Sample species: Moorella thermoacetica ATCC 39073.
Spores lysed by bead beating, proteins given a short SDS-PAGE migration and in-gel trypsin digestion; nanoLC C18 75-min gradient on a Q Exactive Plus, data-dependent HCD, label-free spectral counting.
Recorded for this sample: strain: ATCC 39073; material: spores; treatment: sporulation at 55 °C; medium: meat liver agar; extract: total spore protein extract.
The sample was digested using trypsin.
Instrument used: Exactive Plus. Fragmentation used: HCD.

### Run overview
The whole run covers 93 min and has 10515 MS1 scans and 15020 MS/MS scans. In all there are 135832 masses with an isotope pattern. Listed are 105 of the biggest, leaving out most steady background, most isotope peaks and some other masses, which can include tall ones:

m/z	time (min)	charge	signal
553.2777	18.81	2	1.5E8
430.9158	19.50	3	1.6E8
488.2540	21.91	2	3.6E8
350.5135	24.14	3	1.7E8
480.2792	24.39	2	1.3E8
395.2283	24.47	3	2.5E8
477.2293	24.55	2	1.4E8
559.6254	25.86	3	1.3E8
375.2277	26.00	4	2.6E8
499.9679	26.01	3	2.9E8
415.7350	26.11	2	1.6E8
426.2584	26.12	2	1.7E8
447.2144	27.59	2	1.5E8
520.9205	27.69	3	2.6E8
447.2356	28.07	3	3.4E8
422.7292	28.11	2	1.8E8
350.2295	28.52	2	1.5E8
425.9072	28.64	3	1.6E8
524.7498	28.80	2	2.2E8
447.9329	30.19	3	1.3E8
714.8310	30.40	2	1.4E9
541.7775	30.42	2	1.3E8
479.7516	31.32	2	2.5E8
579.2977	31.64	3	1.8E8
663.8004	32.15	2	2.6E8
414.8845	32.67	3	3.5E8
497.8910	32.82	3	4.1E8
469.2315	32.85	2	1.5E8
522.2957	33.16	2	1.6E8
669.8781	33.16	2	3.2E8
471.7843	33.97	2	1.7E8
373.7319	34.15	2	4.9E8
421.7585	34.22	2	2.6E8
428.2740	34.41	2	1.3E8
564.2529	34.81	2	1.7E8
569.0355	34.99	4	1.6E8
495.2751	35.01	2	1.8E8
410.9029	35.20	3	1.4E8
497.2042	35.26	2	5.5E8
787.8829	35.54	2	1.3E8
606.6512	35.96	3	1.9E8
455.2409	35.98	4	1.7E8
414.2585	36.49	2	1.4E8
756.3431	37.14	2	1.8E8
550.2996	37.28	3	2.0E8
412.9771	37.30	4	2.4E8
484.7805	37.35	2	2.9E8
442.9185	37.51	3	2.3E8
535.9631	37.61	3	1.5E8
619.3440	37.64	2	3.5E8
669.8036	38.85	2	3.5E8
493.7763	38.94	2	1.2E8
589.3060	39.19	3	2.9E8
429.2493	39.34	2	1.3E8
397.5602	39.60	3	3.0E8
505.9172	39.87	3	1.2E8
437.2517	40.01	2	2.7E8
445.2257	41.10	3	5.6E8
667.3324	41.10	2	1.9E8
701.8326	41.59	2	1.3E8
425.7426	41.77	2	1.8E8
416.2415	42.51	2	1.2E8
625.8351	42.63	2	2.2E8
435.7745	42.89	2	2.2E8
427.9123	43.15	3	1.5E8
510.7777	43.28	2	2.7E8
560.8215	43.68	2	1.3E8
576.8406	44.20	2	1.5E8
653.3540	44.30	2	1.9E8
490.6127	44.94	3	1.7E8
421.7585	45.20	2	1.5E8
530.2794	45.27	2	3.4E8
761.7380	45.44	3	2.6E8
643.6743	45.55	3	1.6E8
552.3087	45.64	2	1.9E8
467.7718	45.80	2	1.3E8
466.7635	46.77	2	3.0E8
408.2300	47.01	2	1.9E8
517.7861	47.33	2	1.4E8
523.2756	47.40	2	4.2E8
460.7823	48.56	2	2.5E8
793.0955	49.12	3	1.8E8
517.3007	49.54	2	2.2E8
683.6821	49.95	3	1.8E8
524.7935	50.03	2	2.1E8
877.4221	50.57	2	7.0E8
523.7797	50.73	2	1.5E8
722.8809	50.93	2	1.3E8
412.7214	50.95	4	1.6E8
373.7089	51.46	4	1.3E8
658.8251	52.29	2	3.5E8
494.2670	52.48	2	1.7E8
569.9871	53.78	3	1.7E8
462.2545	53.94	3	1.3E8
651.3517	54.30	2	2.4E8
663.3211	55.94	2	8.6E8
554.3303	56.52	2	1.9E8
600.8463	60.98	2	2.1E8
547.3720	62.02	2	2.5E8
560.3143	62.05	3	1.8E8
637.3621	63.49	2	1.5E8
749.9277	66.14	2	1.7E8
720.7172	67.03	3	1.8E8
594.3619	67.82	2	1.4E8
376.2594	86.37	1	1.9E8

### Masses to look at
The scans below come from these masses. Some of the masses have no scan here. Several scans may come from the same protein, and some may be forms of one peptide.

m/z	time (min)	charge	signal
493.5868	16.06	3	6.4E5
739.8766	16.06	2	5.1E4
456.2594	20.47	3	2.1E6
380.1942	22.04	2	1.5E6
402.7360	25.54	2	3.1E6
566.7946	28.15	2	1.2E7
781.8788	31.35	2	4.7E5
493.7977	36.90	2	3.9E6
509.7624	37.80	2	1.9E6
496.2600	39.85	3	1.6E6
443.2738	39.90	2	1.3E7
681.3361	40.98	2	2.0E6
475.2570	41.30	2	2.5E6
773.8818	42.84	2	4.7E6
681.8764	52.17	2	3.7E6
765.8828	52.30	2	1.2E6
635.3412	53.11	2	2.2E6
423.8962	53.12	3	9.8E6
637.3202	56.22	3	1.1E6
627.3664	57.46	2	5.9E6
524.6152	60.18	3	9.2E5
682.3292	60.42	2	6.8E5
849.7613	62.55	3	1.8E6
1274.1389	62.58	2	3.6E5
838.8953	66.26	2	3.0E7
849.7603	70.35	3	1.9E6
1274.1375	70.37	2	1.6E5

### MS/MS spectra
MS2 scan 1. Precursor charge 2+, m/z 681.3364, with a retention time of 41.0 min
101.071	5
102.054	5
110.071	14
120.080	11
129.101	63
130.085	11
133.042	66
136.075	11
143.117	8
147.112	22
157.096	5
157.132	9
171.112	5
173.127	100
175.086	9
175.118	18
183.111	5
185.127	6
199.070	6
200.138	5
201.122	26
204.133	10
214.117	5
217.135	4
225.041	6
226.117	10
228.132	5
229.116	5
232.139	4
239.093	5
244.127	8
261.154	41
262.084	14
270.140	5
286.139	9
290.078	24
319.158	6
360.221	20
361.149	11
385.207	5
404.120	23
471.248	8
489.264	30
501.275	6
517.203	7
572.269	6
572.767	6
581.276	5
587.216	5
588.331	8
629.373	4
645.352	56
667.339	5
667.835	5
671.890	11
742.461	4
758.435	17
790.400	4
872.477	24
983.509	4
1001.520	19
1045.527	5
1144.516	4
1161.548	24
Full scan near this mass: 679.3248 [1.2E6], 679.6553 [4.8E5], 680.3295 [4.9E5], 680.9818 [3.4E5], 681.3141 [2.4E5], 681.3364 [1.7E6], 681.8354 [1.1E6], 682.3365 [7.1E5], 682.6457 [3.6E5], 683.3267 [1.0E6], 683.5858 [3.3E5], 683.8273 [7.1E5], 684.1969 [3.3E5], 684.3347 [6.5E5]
Top candidate: SLC(+57.02)ENLGVEVNK [fairly high]
Fragment matches:
102.05,immonium E
129.10,y1-H2O
130.09,y1-NH3
133.04,immonium C(cam)
143.12,int LG-CO
147.11,y1
157.10,int GV
171.11,int LG
173.13,a2
183.11,b2-H2O
200.14,int NL-CO
201.12,b2
214.12,int VN
228.13,int NL
229.12,int VE
244.13,y2-NH3
261.15,y2
262.08,int C(+57.02)E-CO
286.14,int GVE
290.08,int C(+57.02)E
360.22,y3
361.15,b3
385.21,int GVEV
404.12,int C(+57.02)EN
471.25,y4-H2O
489.26,y4
517.20,int LC(+57.02)EN
572.27,y10-H2O²⁺
572.77,y10-NH3²⁺
581.28,y10²⁺
588.33,y5
645.35,y6
758.44,y7
872.48,y8
983.51,y9-H2O
1001.52,y9
1144.52,y10-NH3
1161.55,y10

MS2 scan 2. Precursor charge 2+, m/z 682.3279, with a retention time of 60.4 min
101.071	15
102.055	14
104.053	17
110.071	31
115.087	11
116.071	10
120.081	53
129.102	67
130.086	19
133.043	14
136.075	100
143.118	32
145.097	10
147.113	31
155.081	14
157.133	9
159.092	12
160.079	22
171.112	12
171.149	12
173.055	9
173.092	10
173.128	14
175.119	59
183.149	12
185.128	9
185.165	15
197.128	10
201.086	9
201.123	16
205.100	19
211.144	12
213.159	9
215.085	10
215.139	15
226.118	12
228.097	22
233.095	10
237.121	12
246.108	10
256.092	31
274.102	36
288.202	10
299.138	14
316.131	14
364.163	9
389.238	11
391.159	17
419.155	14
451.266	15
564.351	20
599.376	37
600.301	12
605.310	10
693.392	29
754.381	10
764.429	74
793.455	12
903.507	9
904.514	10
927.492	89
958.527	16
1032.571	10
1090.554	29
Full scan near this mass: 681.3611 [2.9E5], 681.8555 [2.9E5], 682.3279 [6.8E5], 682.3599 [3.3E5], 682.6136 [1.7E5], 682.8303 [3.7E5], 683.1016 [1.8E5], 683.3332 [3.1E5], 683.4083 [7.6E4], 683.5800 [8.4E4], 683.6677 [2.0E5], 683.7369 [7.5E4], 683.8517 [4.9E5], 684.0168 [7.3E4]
Top candidate: DGTYYAELYLR [high]
Fragment matches:
102.06,immonium E
136.08,immonium Y
173.06,b2
175.12,y1
246.11,a3
256.09,b3-H2O
274.10,b3
288.20,y2
419.16,b4-H2O
451.27,y3
564.35,y4
693.39,y5
764.43,y6
927.49,y7
1090.55,y8

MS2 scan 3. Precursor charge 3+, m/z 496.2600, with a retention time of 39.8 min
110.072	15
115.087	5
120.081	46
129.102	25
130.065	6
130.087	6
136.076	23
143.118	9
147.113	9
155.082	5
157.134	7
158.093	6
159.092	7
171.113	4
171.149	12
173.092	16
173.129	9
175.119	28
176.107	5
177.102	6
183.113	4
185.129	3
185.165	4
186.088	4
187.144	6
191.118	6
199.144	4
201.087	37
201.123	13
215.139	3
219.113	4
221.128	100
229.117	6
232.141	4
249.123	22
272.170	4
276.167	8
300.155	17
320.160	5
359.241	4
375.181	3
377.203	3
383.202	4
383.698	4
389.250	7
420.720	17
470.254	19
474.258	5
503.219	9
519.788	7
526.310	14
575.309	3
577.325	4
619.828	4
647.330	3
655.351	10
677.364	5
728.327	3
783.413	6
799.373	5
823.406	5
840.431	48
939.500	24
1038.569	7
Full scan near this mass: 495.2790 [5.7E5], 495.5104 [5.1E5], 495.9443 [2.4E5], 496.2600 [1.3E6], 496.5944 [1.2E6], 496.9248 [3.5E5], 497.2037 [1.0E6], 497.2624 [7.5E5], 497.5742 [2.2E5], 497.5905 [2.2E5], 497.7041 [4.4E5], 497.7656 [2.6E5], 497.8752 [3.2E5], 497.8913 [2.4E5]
Top candidate: TFAEVVGQEHITR [high]
Fragment matches:
110.07,immonium H
120.08,immonium F
158.09,y1-NH3
171.15,int VV-CO
173.09,int AE-CO
175.12,y1
186.09,int GQ
187.14,int IT-CO
191.12,int FA-CO
199.14,int VV
201.09,int AE
201.12,int EV-CO
215.14,int IT
219.11,int FA
221.13,a2
229.12,int EV
249.12,b2
276.17,y2
300.16,int AEV
320.16,b3
383.20,y6-H2O²⁺
383.70,y6-NH3²⁺
389.25,y3
420.72,y7²⁺
470.25,y8²⁺
519.79,y9²⁺
526.31,y4
575.31,y10-H2O²⁺
619.83,y11²⁺
655.35,y5
783.41,y6
823.41,y7-NH3
840.43,y7
939.50,y8
1038.57,y9

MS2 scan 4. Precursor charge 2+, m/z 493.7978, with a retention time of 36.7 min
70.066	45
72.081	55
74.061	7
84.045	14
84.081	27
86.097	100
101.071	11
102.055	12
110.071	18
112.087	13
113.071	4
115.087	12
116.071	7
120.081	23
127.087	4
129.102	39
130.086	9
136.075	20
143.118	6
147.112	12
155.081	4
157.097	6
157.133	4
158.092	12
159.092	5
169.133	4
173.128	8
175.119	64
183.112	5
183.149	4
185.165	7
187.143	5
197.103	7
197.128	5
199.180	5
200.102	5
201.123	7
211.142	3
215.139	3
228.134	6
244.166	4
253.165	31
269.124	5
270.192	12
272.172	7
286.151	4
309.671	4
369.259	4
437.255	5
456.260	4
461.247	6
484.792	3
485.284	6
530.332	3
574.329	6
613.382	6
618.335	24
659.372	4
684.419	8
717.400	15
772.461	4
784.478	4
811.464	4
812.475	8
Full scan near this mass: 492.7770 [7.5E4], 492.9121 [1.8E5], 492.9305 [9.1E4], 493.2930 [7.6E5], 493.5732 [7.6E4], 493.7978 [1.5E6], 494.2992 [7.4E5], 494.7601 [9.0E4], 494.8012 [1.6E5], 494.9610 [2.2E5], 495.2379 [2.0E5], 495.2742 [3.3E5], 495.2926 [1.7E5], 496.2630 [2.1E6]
Top candidate: IRVPFAQR [high]
Fragment matches:
70.07,immonium P
72.08,immonium V
84.05,immonium Q-NH3
86.10,immonium L/I
101.07,immonium Q
112.09,immonium R-NH3
120.08,immonium F
158.09,y1-NH3
169.13,int VP-CO
175.12,y1
197.13,int VP
200.10,int AQ
253.17,b2-NH3
270.19,b2
286.15,y2-NH3
309.67,y5²⁺
369.26,b3
437.26,y7²⁺
484.79,precursor-H2O²⁺
485.28,precursor-NH3²⁺
613.38,b5
618.34,y5
684.42,b6
717.40,y6
784.48,a7
812.48,b7

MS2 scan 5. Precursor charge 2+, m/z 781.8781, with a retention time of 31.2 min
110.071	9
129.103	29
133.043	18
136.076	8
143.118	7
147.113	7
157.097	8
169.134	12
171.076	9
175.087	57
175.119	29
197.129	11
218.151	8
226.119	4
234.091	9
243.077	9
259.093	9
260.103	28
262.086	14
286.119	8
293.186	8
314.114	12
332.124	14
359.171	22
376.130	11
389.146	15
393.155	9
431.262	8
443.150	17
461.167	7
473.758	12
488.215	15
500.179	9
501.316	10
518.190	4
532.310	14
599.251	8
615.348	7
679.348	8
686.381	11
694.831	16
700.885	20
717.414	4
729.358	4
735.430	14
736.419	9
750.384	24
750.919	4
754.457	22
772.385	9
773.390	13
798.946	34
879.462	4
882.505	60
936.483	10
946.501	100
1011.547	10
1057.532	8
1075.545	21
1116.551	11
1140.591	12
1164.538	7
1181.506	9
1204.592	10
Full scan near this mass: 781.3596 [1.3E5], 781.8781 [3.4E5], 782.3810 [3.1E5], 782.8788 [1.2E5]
Top candidate: VGW(+15.99)EEPVAM(+15.99)TGGVAK [fairly high]
Fragment matches:
129.10,a2
147.11,y1
157.10,b2
218.15,y2
359.17,b3
389.15,int GW(+15.99)E
431.26,y5
461.17,int W(+15.99)EE
473.76,y10²⁺
488.22,b4
518.19,int GW(+15.99)EE
532.31,y6
599.25,b5-H2O
615.35,y7-CH4SO
679.35,y7
686.38,y8-CH4SO
694.83,y13-H2O²⁺
750.38,y8
882.51,y10-CH4SO
946.50,y10
1011.55,y11-CH4SO
1057.53,y11-H2O
1075.55,y11
1140.59,y12-CH4SO
1204.59,y12

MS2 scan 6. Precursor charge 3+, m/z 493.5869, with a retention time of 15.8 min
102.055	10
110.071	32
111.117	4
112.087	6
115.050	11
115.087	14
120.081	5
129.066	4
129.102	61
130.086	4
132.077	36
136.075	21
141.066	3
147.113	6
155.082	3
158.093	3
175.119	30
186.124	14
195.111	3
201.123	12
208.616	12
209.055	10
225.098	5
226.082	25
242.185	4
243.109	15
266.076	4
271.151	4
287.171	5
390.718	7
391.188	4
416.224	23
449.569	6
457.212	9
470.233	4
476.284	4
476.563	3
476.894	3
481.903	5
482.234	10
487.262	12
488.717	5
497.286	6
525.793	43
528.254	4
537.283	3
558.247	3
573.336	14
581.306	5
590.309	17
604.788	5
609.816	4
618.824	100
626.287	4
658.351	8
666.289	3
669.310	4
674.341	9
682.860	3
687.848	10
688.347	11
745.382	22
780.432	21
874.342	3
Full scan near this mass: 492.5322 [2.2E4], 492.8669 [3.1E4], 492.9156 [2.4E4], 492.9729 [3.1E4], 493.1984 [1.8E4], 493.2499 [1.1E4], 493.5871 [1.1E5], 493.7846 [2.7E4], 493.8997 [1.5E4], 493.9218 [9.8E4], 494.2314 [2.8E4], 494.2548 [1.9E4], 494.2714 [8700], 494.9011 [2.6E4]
Top candidate: NQGEGGRPPVAPGSR [high]
Fragment matches:
102.06,immonium E
112.09,immonium R-NH3
115.05,int GG
155.08,int PG
158.09,y1-NH3
175.12,y1
195.11,int PP
208.62,y4²⁺
225.10,b2-H2O
226.08,b2-NH3
243.11,b2
271.15,int GGR
390.72,y8²⁺
416.22,y4
470.23,y5-NH3
487.26,y5
497.29,y10²⁺
525.79,y11²⁺
581.31,y12-H2O²⁺
590.31,y12²⁺
609.82,y13-H2O²⁺
618.82,y13²⁺
674.34,y14-NH3²⁺
682.86,y14²⁺
780.43,y8

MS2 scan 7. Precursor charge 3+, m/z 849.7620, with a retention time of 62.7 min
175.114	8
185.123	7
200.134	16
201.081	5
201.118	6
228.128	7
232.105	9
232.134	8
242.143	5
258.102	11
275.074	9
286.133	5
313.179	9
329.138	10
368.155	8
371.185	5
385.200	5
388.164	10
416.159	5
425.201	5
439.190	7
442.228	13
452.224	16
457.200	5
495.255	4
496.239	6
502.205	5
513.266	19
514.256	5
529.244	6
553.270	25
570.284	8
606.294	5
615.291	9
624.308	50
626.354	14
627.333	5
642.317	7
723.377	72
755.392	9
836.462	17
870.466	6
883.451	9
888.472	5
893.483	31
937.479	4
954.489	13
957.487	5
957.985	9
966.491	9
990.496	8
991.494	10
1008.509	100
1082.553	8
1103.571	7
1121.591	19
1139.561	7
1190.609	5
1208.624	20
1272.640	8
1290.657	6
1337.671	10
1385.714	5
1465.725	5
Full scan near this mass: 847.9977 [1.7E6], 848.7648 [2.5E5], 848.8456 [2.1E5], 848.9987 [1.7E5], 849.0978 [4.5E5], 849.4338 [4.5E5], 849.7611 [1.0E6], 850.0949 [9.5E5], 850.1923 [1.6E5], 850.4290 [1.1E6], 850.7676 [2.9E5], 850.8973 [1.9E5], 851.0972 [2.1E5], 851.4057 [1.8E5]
Top candidate: ALQEALEQAGAGAESLDGIVATGYGR [high]
Fragment matches:
425.20,b4-NH3
442.23,b4
452.22,y4
495.26,b5-H2O
496.24,b5-NH3
513.27,b5
553.27,y5
606.29,y6-H2O
624.31,y6
626.35,b6
723.38,y7
755.39,b7
836.46,y8
883.45,b8
893.48,y9
954.49,b9
990.50,y10-H2O
1008.51,y10
1082.55,b11
1121.59,y11
1139.56,b12
1190.61,y12-H2O
1208.62,y12
1337.67,y13
1465.73,y15

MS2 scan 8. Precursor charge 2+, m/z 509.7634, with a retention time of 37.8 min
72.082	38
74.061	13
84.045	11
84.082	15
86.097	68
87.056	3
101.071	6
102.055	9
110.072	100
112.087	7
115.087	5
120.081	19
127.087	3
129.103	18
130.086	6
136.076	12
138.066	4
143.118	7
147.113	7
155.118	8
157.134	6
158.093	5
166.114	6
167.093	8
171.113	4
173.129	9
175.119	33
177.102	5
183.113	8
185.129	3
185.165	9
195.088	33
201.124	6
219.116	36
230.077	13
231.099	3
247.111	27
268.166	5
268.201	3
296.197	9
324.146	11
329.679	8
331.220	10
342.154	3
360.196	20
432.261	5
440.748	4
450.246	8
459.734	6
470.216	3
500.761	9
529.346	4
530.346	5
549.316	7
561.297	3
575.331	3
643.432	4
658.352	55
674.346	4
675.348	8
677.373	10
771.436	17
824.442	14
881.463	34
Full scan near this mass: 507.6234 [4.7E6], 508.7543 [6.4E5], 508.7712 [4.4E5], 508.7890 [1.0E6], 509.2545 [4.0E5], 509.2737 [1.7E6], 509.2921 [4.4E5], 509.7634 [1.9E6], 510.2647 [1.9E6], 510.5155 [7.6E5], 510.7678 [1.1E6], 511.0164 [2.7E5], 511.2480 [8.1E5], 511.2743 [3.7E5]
Top candidate: HGFQVAGFR [high]
Fragment matches:
72.08,immonium V
84.05,immonium Q-NH3
101.07,immonium Q
110.07,immonium H
112.09,immonium R-NH3
120.08,immonium F
158.09,y1-NH3
167.09,a2
175.12,y1
195.09,b2
324.15,b3-H2O
342.15,b3
450.25,y4
470.22,b4
500.76,precursor-H2O²⁺
549.32,y5
677.37,y6
824.44,y7
881.46,y8

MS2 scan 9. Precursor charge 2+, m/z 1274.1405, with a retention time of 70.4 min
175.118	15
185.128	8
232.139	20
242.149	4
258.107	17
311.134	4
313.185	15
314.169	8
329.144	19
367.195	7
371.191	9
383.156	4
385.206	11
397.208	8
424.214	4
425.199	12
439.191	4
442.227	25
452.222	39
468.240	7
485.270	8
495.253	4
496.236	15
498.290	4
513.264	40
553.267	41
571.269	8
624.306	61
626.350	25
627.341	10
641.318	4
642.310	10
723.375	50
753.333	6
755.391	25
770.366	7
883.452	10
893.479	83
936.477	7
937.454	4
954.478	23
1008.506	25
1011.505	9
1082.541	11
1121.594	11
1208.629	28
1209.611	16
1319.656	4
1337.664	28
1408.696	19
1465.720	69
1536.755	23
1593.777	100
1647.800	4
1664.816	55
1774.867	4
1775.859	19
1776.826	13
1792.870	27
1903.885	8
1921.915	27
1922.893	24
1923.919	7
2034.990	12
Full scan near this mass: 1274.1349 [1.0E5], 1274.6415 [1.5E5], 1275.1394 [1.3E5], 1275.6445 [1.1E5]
The same neutral mass as scan 7, in a different charge state, but 8 min later. Recurring here: scan 7's y6, y7, y9, y10, y11, y12, y13 and y15.
Top candidate: ALQEALEQAGAGAESLDGIVATGYGR [high]
Fragment matches:
175.12,y1
185.13,b2
232.14,y2
242.15,int LQ
258.11,int QE
311.13,int QEA-H2O
313.19,b3
314.17,int EAL
329.14,int QEA
371.19,int LQE
385.21,int DGIV
424.21,b4-H2O
425.20,b4-NH3
442.23,b4
452.22,y4
485.27,a5
495.25,b5-H2O
496.24,b5-NH3
513.26,b5
553.27,y5
624.31,y6
626.35,b6
723.38,y7
755.39,b7
883.45,b8
893.48,y9
936.48,b9-H2O
937.45,b9-NH3
954.48,b9
1008.51,y10
1011.51,b10
1082.54,b11
1121.59,y11
1208.63,y12
1319.66,y13-H2O
1337.66,y13
1408.70,y14
1465.72,y15
1536.76,y16
1593.78,y17
1647.80,y18-NH3
1664.82,y18
1774.87,y19-H2O
1775.86,y19-NH3
1792.87,y19
1921.92,y20
2034.99,y21

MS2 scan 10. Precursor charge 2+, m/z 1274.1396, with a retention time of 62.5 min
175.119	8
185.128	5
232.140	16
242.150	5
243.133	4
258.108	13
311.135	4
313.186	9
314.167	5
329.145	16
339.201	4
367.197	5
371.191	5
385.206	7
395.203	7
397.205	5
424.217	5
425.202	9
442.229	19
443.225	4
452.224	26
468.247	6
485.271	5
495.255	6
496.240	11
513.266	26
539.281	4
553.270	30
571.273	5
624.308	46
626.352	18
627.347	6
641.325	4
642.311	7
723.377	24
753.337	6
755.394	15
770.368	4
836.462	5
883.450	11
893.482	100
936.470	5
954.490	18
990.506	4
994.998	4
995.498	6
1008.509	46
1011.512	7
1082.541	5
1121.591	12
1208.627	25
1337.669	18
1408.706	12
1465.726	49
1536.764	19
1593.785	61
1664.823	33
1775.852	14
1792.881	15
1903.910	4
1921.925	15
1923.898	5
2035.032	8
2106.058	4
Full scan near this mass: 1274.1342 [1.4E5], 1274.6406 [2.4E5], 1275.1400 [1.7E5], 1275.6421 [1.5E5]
Same neutral mass as scan 7, at another charge and at about the same time. Shared peaks include that scan's y7, y8, y9, y10, y11, y12, y13 and y15.
Top candidate: ALQEALEQAGAGAESLDGIVATGYGR [high]
Fragment matches:
175.12,y1
185.13,b2
232.14,y2
242.15,int LQ
243.13,int LE
258.11,int QE
311.14,int QEA-H2O
313.19,b3
329.15,int QEA
371.19,int LQE
385.21,int DGIV
395.20,y3
424.22,b4-H2O
425.20,b4-NH3
442.23,b4
452.22,y4
485.27,a5
495.26,b5-H2O
496.24,b5-NH3
513.27,b5
553.27,y5
624.31,y6
626.35,b6
723.38,y7
755.39,b7
836.46,y8
883.45,b8
893.48,y9
936.47,b9-H2O
954.49,b9
990.51,y10-H2O
1008.51,y10
1011.51,b10
1082.54,b11
1121.59,y11
1208.63,y12
1337.67,y13
1408.71,y14
1465.73,y15
1536.76,y16
1593.79,y17
1664.82,y18
1775.85,y19-NH3
1792.88,y19
1903.91,y20-H2O
1921.93,y20
2106.06,y22

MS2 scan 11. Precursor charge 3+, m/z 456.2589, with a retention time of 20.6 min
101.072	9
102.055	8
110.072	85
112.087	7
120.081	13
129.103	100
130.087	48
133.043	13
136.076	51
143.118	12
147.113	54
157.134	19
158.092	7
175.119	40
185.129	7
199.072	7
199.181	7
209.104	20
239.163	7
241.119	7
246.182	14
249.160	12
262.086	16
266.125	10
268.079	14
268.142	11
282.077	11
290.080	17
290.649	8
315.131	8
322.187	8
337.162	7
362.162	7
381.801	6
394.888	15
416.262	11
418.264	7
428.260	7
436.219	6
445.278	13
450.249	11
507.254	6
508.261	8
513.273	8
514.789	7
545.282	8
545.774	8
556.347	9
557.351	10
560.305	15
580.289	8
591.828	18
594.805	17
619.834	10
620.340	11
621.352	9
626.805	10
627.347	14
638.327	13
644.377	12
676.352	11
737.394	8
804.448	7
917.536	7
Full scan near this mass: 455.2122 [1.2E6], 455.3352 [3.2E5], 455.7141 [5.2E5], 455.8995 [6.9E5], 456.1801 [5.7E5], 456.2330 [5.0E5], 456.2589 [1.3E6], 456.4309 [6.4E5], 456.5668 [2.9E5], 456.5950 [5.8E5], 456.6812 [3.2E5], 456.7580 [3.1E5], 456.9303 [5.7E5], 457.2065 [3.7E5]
Top candidate: LAHQIKEETGLK [fairly high]
Fragment matches:
101.07,immonium Q
102.06,immonium E
110.07,immonium H
129.10,y1-H2O
130.09,y1-NH3
147.11,y1
157.13,a2
185.13,b2
322.19,b3
337.16,int AHQ
394.89,y10³⁺
418.26,y4
450.25,b4
514.79,y9-NH3²⁺
591.83,y10²⁺
627.35,y11²⁺
676.35,y6
804.45,y7
917.54,y8

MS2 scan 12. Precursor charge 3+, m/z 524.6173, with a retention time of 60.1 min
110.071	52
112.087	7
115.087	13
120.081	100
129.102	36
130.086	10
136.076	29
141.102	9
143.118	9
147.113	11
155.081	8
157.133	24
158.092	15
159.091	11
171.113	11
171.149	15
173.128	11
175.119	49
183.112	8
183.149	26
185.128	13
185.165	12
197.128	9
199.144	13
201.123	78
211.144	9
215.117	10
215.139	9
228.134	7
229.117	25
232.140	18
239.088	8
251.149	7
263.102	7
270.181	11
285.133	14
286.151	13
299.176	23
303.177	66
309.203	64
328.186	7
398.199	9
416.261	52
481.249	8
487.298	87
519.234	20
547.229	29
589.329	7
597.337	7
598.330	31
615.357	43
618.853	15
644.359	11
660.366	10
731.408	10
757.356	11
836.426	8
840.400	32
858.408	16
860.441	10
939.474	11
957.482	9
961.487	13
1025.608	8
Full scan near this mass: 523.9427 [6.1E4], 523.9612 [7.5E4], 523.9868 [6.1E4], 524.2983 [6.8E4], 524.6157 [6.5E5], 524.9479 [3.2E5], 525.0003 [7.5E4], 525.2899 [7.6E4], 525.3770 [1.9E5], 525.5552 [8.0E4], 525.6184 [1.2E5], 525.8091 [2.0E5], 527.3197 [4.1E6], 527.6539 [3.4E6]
Top candidate: FDFHPLTVQAIAGR [high]
Fragment matches:
110.07,immonium H
112.09,immonium R-NH3
120.08,immonium F
157.13,int AI-CO
158.09,y1-NH3
173.13,int TV-CO
175.12,y1
183.11,int TV-H2O
183.15,int PL-CO
185.13,int AI
197.13,int LT-H2O
201.12,int TV
211.14,int PL
215.14,int LT
228.13,int VQ
232.14,y2
263.10,b2
285.13,int FH
286.15,y3-NH3
303.18,y3
416.26,y4
487.30,y5
519.23,a4
547.23,b4
598.33,y6-NH3
615.36,y6
840.40,b7-H2O
858.41,b7
939.47,b8-H2O
957.48,b8
1025.61,y10

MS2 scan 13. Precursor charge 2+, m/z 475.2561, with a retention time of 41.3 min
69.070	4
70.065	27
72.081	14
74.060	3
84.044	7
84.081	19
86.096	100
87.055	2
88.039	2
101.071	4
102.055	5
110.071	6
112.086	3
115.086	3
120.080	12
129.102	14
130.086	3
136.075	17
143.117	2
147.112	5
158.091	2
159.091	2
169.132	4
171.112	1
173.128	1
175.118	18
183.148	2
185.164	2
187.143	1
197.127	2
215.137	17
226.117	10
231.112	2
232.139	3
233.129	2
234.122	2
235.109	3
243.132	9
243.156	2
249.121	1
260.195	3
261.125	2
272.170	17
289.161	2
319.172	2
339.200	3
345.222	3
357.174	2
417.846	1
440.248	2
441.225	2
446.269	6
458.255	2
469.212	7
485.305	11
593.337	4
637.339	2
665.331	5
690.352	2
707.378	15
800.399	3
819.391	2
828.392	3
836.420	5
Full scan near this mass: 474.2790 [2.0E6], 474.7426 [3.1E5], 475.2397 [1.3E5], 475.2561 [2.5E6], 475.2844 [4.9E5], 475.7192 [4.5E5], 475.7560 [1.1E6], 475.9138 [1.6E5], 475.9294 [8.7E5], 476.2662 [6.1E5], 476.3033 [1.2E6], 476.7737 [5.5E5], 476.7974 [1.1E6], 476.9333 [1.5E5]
Top candidate: IENFTLGR [fairly high]
Fragment matches:
74.06,immonium T
84.04,immonium E-H2O
86.10,immonium L/I
87.06,immonium N
102.06,immonium E
112.09,immonium R-NH3
120.08,immonium F
143.12,int LG-CO
158.09,y1-NH3
171.11,int LG
175.12,y1
215.14,a2
231.11,int FT-H2O
232.14,y2
243.13,b2
249.12,int FT
345.22,y3
357.17,b3
446.27,y4
593.34,y5
690.35,y6-NH3
707.38,y6
819.39,y7-NH3
836.42,y7

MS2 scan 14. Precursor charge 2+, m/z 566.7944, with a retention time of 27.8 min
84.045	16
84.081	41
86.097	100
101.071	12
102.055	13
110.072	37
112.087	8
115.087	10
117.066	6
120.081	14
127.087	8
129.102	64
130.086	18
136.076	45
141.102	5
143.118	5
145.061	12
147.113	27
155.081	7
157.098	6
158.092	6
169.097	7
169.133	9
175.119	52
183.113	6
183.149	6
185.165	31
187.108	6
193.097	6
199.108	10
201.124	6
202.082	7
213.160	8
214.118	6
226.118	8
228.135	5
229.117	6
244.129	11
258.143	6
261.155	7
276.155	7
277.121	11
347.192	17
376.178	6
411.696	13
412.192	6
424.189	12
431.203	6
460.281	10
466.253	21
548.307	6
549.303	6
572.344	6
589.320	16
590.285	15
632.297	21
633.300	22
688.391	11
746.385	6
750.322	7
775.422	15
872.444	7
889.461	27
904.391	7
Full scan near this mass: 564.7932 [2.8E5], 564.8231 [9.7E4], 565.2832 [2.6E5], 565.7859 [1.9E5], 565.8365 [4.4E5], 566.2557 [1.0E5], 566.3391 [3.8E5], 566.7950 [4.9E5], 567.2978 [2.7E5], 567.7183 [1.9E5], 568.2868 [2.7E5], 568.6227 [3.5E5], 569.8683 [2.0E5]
Top candidate: SGVNSVEIAEK [high]
Fragment matches:
84.05,immonium E-H2O
84.08,immonium K-NH3
86.10,immonium L/I
102.06,immonium E
117.07,a2
129.10,y1-H2O
130.09,y1-NH3
145.06,b2
147.11,y1
226.12,b3-H2O
244.13,b3
258.14,y2-H2O
276.16,y2
347.19,y3
460.28,y4
589.32,y5
688.39,y6
775.42,y7
872.44,y8-NH3
889.46,y8

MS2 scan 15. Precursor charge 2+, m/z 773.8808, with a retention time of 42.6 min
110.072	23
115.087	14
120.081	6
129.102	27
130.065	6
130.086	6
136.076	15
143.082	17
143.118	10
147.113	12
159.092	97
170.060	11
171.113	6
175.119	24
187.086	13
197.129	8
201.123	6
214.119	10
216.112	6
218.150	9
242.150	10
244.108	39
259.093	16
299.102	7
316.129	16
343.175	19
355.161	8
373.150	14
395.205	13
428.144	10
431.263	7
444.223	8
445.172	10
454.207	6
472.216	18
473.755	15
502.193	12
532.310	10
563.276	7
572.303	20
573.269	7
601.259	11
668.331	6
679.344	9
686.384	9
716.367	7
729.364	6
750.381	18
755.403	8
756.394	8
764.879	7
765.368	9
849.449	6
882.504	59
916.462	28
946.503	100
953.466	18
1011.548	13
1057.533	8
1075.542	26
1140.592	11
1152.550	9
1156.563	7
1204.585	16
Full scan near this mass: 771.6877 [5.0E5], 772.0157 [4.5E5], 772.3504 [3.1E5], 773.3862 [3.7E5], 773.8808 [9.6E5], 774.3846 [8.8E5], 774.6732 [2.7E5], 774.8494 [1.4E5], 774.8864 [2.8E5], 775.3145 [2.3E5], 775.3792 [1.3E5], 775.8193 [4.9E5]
Relative to scan 5, the neutral mass is about 15.99 Da lighter. Recurring here: that scan's y5, y6, y7, y8, y10, y10²⁺, y11 and y12. Moved by the same mass: scan 5's b3 to 343.18, b4 to 472.22.
Top candidate: VGWEEPVAM(+15.99)TGGVAK [high]
Fragment matches:
129.10,a2
130.09,y1-NH3
143.12,int VA-CO
147.11,y1
159.09,immonium W
171.11,int VA
197.13,int PV
201.12,y2-NH3
214.12,int GGV
216.11,int GW-CO
218.15,y2
244.11,int GW
259.09,int EE
316.13,int WE
343.18,b3
373.15,int GWE
431.26,y5
444.22,a4
445.17,int WEE
454.21,b4-H2O
472.22,b4
473.76,y10²⁺
502.19,int GWEE
532.31,y6
573.27,a5
601.26,b5
679.34,y7
686.38,y8-CH4SO
750.38,y8
764.88,precursor-H2O²⁺
765.37,precursor-NH3²⁺
849.45,y9
882.50,y10-CH4SO
946.50,y10
1011.55,y11-CH4SO
1057.53,y11-H2O
1075.54,y11
1140.59,y12-CH4SO
1204.59,y12

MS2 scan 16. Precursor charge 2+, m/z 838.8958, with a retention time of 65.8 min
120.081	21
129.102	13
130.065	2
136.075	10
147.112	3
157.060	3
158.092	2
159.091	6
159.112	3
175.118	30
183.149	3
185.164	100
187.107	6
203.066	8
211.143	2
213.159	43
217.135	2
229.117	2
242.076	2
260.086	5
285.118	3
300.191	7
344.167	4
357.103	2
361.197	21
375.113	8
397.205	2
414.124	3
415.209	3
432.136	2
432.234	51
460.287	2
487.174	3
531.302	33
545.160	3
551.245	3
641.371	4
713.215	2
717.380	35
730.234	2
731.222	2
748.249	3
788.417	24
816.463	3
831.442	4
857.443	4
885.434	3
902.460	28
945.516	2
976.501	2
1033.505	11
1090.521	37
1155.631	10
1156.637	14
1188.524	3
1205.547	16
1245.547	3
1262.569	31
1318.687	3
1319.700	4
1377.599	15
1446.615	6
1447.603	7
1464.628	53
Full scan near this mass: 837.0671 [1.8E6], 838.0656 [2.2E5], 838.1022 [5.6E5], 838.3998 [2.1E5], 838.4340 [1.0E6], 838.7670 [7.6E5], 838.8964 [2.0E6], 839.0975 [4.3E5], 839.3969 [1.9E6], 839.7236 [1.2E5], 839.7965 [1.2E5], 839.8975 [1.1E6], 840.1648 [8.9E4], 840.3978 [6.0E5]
Top candidate: unknown

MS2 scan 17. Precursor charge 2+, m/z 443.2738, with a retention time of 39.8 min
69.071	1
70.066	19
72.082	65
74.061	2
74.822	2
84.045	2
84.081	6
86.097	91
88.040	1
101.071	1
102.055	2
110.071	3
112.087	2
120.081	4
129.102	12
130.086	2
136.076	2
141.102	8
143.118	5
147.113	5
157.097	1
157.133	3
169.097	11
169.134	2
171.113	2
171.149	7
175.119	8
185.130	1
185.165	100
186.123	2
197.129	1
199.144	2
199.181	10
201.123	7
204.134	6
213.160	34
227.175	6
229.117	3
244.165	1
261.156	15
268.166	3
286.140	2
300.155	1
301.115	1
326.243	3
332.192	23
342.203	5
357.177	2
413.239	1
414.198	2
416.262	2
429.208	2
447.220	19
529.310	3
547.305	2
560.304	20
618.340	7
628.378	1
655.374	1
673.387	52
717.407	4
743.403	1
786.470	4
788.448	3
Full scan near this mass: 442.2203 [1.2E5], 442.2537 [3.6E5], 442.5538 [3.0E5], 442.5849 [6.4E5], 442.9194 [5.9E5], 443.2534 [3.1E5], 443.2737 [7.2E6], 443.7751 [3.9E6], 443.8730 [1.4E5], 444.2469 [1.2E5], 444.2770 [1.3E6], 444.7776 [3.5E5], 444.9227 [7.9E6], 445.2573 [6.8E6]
Top candidate: VILLDAGGK [high]
Fragment matches:
72.08,immonium V
84.08,immonium K-NH3
86.10,immonium L/I
88.04,immonium D
129.10,y1-H2O
130.09,y1-NH3
147.11,y1
185.17,a2
186.12,y2-H2O
199.18,int IL-CO
201.12,int LD-CO
204.13,y2
213.16,b2
227.18,int IL
229.12,int LD
261.16,y3
300.16,int LDA
301.12,int DAGG
326.24,b3
332.19,y4
342.20,int LLD
357.18,int LDAG
413.24,int LLDA
429.21,y5-H2O
447.22,y5
560.30,y6
655.37,y7-H2O
673.39,y7
786.47,y8

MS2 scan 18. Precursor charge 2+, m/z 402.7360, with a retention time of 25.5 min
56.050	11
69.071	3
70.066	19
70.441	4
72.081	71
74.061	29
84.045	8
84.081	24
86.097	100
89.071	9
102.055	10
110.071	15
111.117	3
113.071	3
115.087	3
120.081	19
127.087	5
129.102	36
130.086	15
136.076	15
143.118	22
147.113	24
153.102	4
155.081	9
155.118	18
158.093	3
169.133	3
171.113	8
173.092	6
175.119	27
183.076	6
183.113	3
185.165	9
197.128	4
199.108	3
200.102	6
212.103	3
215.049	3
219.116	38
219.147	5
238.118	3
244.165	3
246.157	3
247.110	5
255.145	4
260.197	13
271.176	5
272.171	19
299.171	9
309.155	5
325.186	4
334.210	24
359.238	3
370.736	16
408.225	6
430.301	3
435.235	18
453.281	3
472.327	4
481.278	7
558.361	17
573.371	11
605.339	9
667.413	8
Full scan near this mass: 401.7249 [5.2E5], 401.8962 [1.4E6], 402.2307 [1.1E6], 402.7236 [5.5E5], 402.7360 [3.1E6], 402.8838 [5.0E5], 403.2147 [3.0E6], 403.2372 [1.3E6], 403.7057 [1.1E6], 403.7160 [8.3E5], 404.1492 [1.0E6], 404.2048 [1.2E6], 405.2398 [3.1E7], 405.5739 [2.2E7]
Top candidate: M(+15.99)VGAAVLK [fairly high]; alternatively VM(+15.99)ANLLK [very low]
Fragment matches, taking the likeliest candidate:
72.08,immonium V
84.08,immonium K-NH3
86.10,immonium L/I
129.10,y1-H2O
130.09,y1-NH3
147.11,y1
183.11,b2-CH4SO
200.10,int GAA
219.12,a2
247.11,b2
260.20,y2
299.17,int VGAA
370.74,precursor-CH4SO²⁺
430.30,y4
481.28,b6-CH4SO
558.36,y6

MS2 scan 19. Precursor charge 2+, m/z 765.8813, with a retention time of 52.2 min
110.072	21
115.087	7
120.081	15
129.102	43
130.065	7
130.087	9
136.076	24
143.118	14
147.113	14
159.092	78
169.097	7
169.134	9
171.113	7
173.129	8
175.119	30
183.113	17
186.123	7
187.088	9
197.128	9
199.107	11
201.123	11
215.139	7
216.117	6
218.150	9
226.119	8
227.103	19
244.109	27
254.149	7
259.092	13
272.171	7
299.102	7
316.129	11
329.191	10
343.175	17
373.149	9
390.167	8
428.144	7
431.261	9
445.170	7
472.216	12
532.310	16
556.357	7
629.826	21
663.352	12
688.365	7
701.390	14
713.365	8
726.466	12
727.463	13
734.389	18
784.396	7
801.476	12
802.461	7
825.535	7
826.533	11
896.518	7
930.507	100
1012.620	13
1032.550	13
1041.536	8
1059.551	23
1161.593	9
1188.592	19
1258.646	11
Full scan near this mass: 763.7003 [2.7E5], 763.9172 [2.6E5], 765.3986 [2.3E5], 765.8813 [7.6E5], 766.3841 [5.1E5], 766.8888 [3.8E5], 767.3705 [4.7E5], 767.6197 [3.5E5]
Relative to scan 15, the neutral mass is about 16.00 Da lighter. The peaks in common include that scan's b3, b4, y1, y2, y5 and y6. Shifted by that mass: that scan's y7 to 663.35, y8 to 734.39, y10 to 930.51, y11 to 1059.55, y12 to 1188.59.
Top candidate: VGWEEPVAMTGGVAK [high]
Fragment matches:
129.10,a2
130.09,y1-NH3
143.12,int VA-CO
147.11,y1
159.09,immonium W
169.13,int PV-CO
171.11,int VA
197.13,int PV
199.11,int EP-CO
201.12,y2-NH3
218.15,y2
227.10,int EP
244.11,int GW
259.09,int EE
316.13,int WE
343.18,b3
373.15,int GWE
431.26,y5
445.17,int WEE
472.22,b4
532.31,y6
663.35,y7
734.39,y8
930.51,y10
1041.54,y11-H2O
1059.55,y11
1188.59,y12
Likely interfering peptide: GAPEYWVAVVKPGR [z=2] - y1 175.12, b3 226.12, y3 329.19, y5 556.36, y7 726.47, y8 825.54

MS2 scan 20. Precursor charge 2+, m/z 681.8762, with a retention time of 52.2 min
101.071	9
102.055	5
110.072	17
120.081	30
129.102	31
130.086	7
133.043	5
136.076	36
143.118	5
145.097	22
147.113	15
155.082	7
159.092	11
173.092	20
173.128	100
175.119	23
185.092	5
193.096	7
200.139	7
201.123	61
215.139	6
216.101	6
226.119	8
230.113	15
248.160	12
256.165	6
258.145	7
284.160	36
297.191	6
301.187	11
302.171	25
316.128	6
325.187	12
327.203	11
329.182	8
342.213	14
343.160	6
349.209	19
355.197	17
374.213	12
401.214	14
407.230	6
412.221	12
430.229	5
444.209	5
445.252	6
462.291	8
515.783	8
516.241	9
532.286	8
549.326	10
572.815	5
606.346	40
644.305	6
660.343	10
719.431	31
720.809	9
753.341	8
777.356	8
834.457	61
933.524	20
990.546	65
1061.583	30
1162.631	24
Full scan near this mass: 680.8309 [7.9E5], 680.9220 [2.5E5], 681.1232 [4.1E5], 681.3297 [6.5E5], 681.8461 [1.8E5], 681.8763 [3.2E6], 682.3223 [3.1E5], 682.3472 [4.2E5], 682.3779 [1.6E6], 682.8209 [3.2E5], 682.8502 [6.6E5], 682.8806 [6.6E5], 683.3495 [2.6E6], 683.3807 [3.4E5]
Top candidate: SLTAGVDIGSLTTK [high]
Fragment matches:
129.10,y1-H2O
130.09,y1-NH3
145.10,int TA-CO
147.11,y1
155.08,int TA-H2O
173.09,int TA
173.13,a2
201.12,b2
215.14,int LT
230.11,int TAG
248.16,y2
258.15,int IGS
284.16,b3-H2O
302.17,b3
329.18,int TAGV
343.16,int AGVD
349.21,y3
355.20,b4-H2O
412.22,b5-H2O
430.23,b5
462.29,y4
549.33,y5
572.82,y12-H2O²⁺
606.35,y6
719.43,y7
834.46,y8
933.52,y9
990.55,y10
1061.58,y11
1162.63,y12

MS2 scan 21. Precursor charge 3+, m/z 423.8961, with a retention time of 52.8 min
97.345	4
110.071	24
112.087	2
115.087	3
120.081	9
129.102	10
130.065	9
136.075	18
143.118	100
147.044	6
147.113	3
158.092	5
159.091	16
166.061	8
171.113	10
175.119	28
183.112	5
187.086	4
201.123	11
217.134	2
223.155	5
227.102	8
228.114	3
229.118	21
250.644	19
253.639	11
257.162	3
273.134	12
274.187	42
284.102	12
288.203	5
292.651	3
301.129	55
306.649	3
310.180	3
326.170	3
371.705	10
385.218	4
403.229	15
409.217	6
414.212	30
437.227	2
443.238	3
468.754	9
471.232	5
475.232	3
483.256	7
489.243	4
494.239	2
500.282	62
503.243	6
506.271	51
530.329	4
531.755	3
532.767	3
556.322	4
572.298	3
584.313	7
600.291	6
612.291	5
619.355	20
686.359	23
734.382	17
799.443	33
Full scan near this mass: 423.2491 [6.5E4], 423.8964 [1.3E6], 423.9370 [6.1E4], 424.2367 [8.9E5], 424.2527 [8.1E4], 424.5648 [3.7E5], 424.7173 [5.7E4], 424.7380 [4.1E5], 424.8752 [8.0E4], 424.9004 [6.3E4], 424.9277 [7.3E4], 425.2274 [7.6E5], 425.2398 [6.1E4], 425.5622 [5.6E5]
Top candidate: GIYHLWPEVR [high]
Fragment matches:
110.07,immonium H
112.09,immonium R-NH3
136.08,immonium Y
143.12,a2
158.09,y1-NH3
159.09,immonium W
171.11,b2
175.12,y1
201.12,int EV-CO
227.10,int PE
229.12,int EV
250.64,y4²⁺
257.16,y2-NH3
273.13,int YH-CO
274.19,y2
301.13,int YH
326.17,int PEV
385.22,y3-H2O
403.23,y3
414.21,int IYH
437.23,int HLW
443.24,a4
468.75,y7²⁺
471.23,b4
483.26,y4-NH3
500.28,y4
556.32,a5
584.31,b5
600.29,int YHLW
686.36,y5
799.44,y6

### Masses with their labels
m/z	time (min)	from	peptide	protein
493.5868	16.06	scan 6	NQGEGGRPPVAPGSR	DNA-directed DNA polymerase (Q2RMH2)
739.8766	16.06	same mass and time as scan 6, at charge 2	NQGEGGRPPVAPGSR	DNA-directed DNA polymerase (Q2RMH2)
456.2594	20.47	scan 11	LAHQIKEETGLK	Shikimate/quinate 5-dehydrogenase (Q2RM51)
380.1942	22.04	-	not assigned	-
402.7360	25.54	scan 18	M(+15.99)VGAAVLK	CoA enzyme activase (Q2RJR9)
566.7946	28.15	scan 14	SGVNSVEIAEK	CoA enzyme activase (Q2RJR9)
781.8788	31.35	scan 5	VGW(+15.99)EEPVAM(+15.99)TGGVAK	CoA enzyme activase (Q2RJR9)
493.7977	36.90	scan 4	IRVPFAQR	CoA enzyme activase (Q2RJR9)
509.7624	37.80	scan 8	HGFQVAGFR	Shikimate/quinate 5-dehydrogenase (Q2RM51)
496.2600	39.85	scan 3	TFAEVVGQEHITR	DNA-directed DNA polymerase (Q2RMH2)
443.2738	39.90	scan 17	VILLDAGGK	CoA enzyme activase (Q2RJR9)
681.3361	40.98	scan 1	SLC(+57.02)ENLGVEVNK	BFN domain-containing protein (Q2RJG4)
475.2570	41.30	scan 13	IENFTLGR	Shikimate/quinate 5-dehydrogenase (Q2RM51)
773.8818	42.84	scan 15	VGWEEPVAM(+15.99)TGGVAK	CoA enzyme activase (Q2RJR9)
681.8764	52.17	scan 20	SLTAGVDIGSLTTK	CoA enzyme activase (Q2RJR9)
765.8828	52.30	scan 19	VGWEEPVAMTGGVAK	CoA enzyme activase (Q2RJR9)
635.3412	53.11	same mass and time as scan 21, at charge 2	GIYHLWPEVR	CoA enzyme activase (Q2RJR9)
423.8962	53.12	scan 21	GIYHLWPEVR	CoA enzyme activase (Q2RJR9)
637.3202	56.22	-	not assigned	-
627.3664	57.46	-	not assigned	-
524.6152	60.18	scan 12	FDFHPLTVQAIAGR	DNA-directed DNA polymerase (Q2RMH2)
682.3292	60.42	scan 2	DGTYYAELYLR	BFN domain-containing protein (Q2RJG4)
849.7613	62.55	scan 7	ALQEALEQAGAGAESLDGIVATGYGR	CoA enzyme activase (Q2RJR9)
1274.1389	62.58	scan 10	ALQEALEQAGAGAESLDGIVATGYGR	CoA enzyme activase (Q2RJR9)
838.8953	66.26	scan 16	not assigned	-
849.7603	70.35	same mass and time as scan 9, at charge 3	ALQEALEQAGAGAESLDGIVATGYGR	CoA enzyme activase (Q2RJR9)
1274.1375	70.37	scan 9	ALQEALEQAGAGAESLDGIVATGYGR	CoA enzyme activase (Q2RJR9)

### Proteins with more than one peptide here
- Scans 1 and 2: 2 peptides of BFN domain-containing protein (Moth_1111, Q2RJG4). These scans cover residues 63-74 and 82-92 of its 160 residues.
- Scans 3, 6 and 12: 3 peptides of DNA-directed DNA polymerase (Moth_0027, Q2RMH2). These scans cover residues 15-27, 174-187 and 401-415 of its 589 residues.
- Scans 4, 5, 7, 9, 10, 14, 15, 17, 18, 19, 20 and 21: 8 peptides of CoA enzyme activase (Moth_1005, Q2RJR9). These scans cover residues 2-15, 24-76, 87-96, 108-116 and 205-219 of its 255 residues.
- Scans 8, 11 and 13: 3 peptides of Shikimate/quinate 5-dehydrogenase (Moth_0150, Q2RM51). These scans cover residues 189-200, 302-309 and 326-334 of its 360 residues.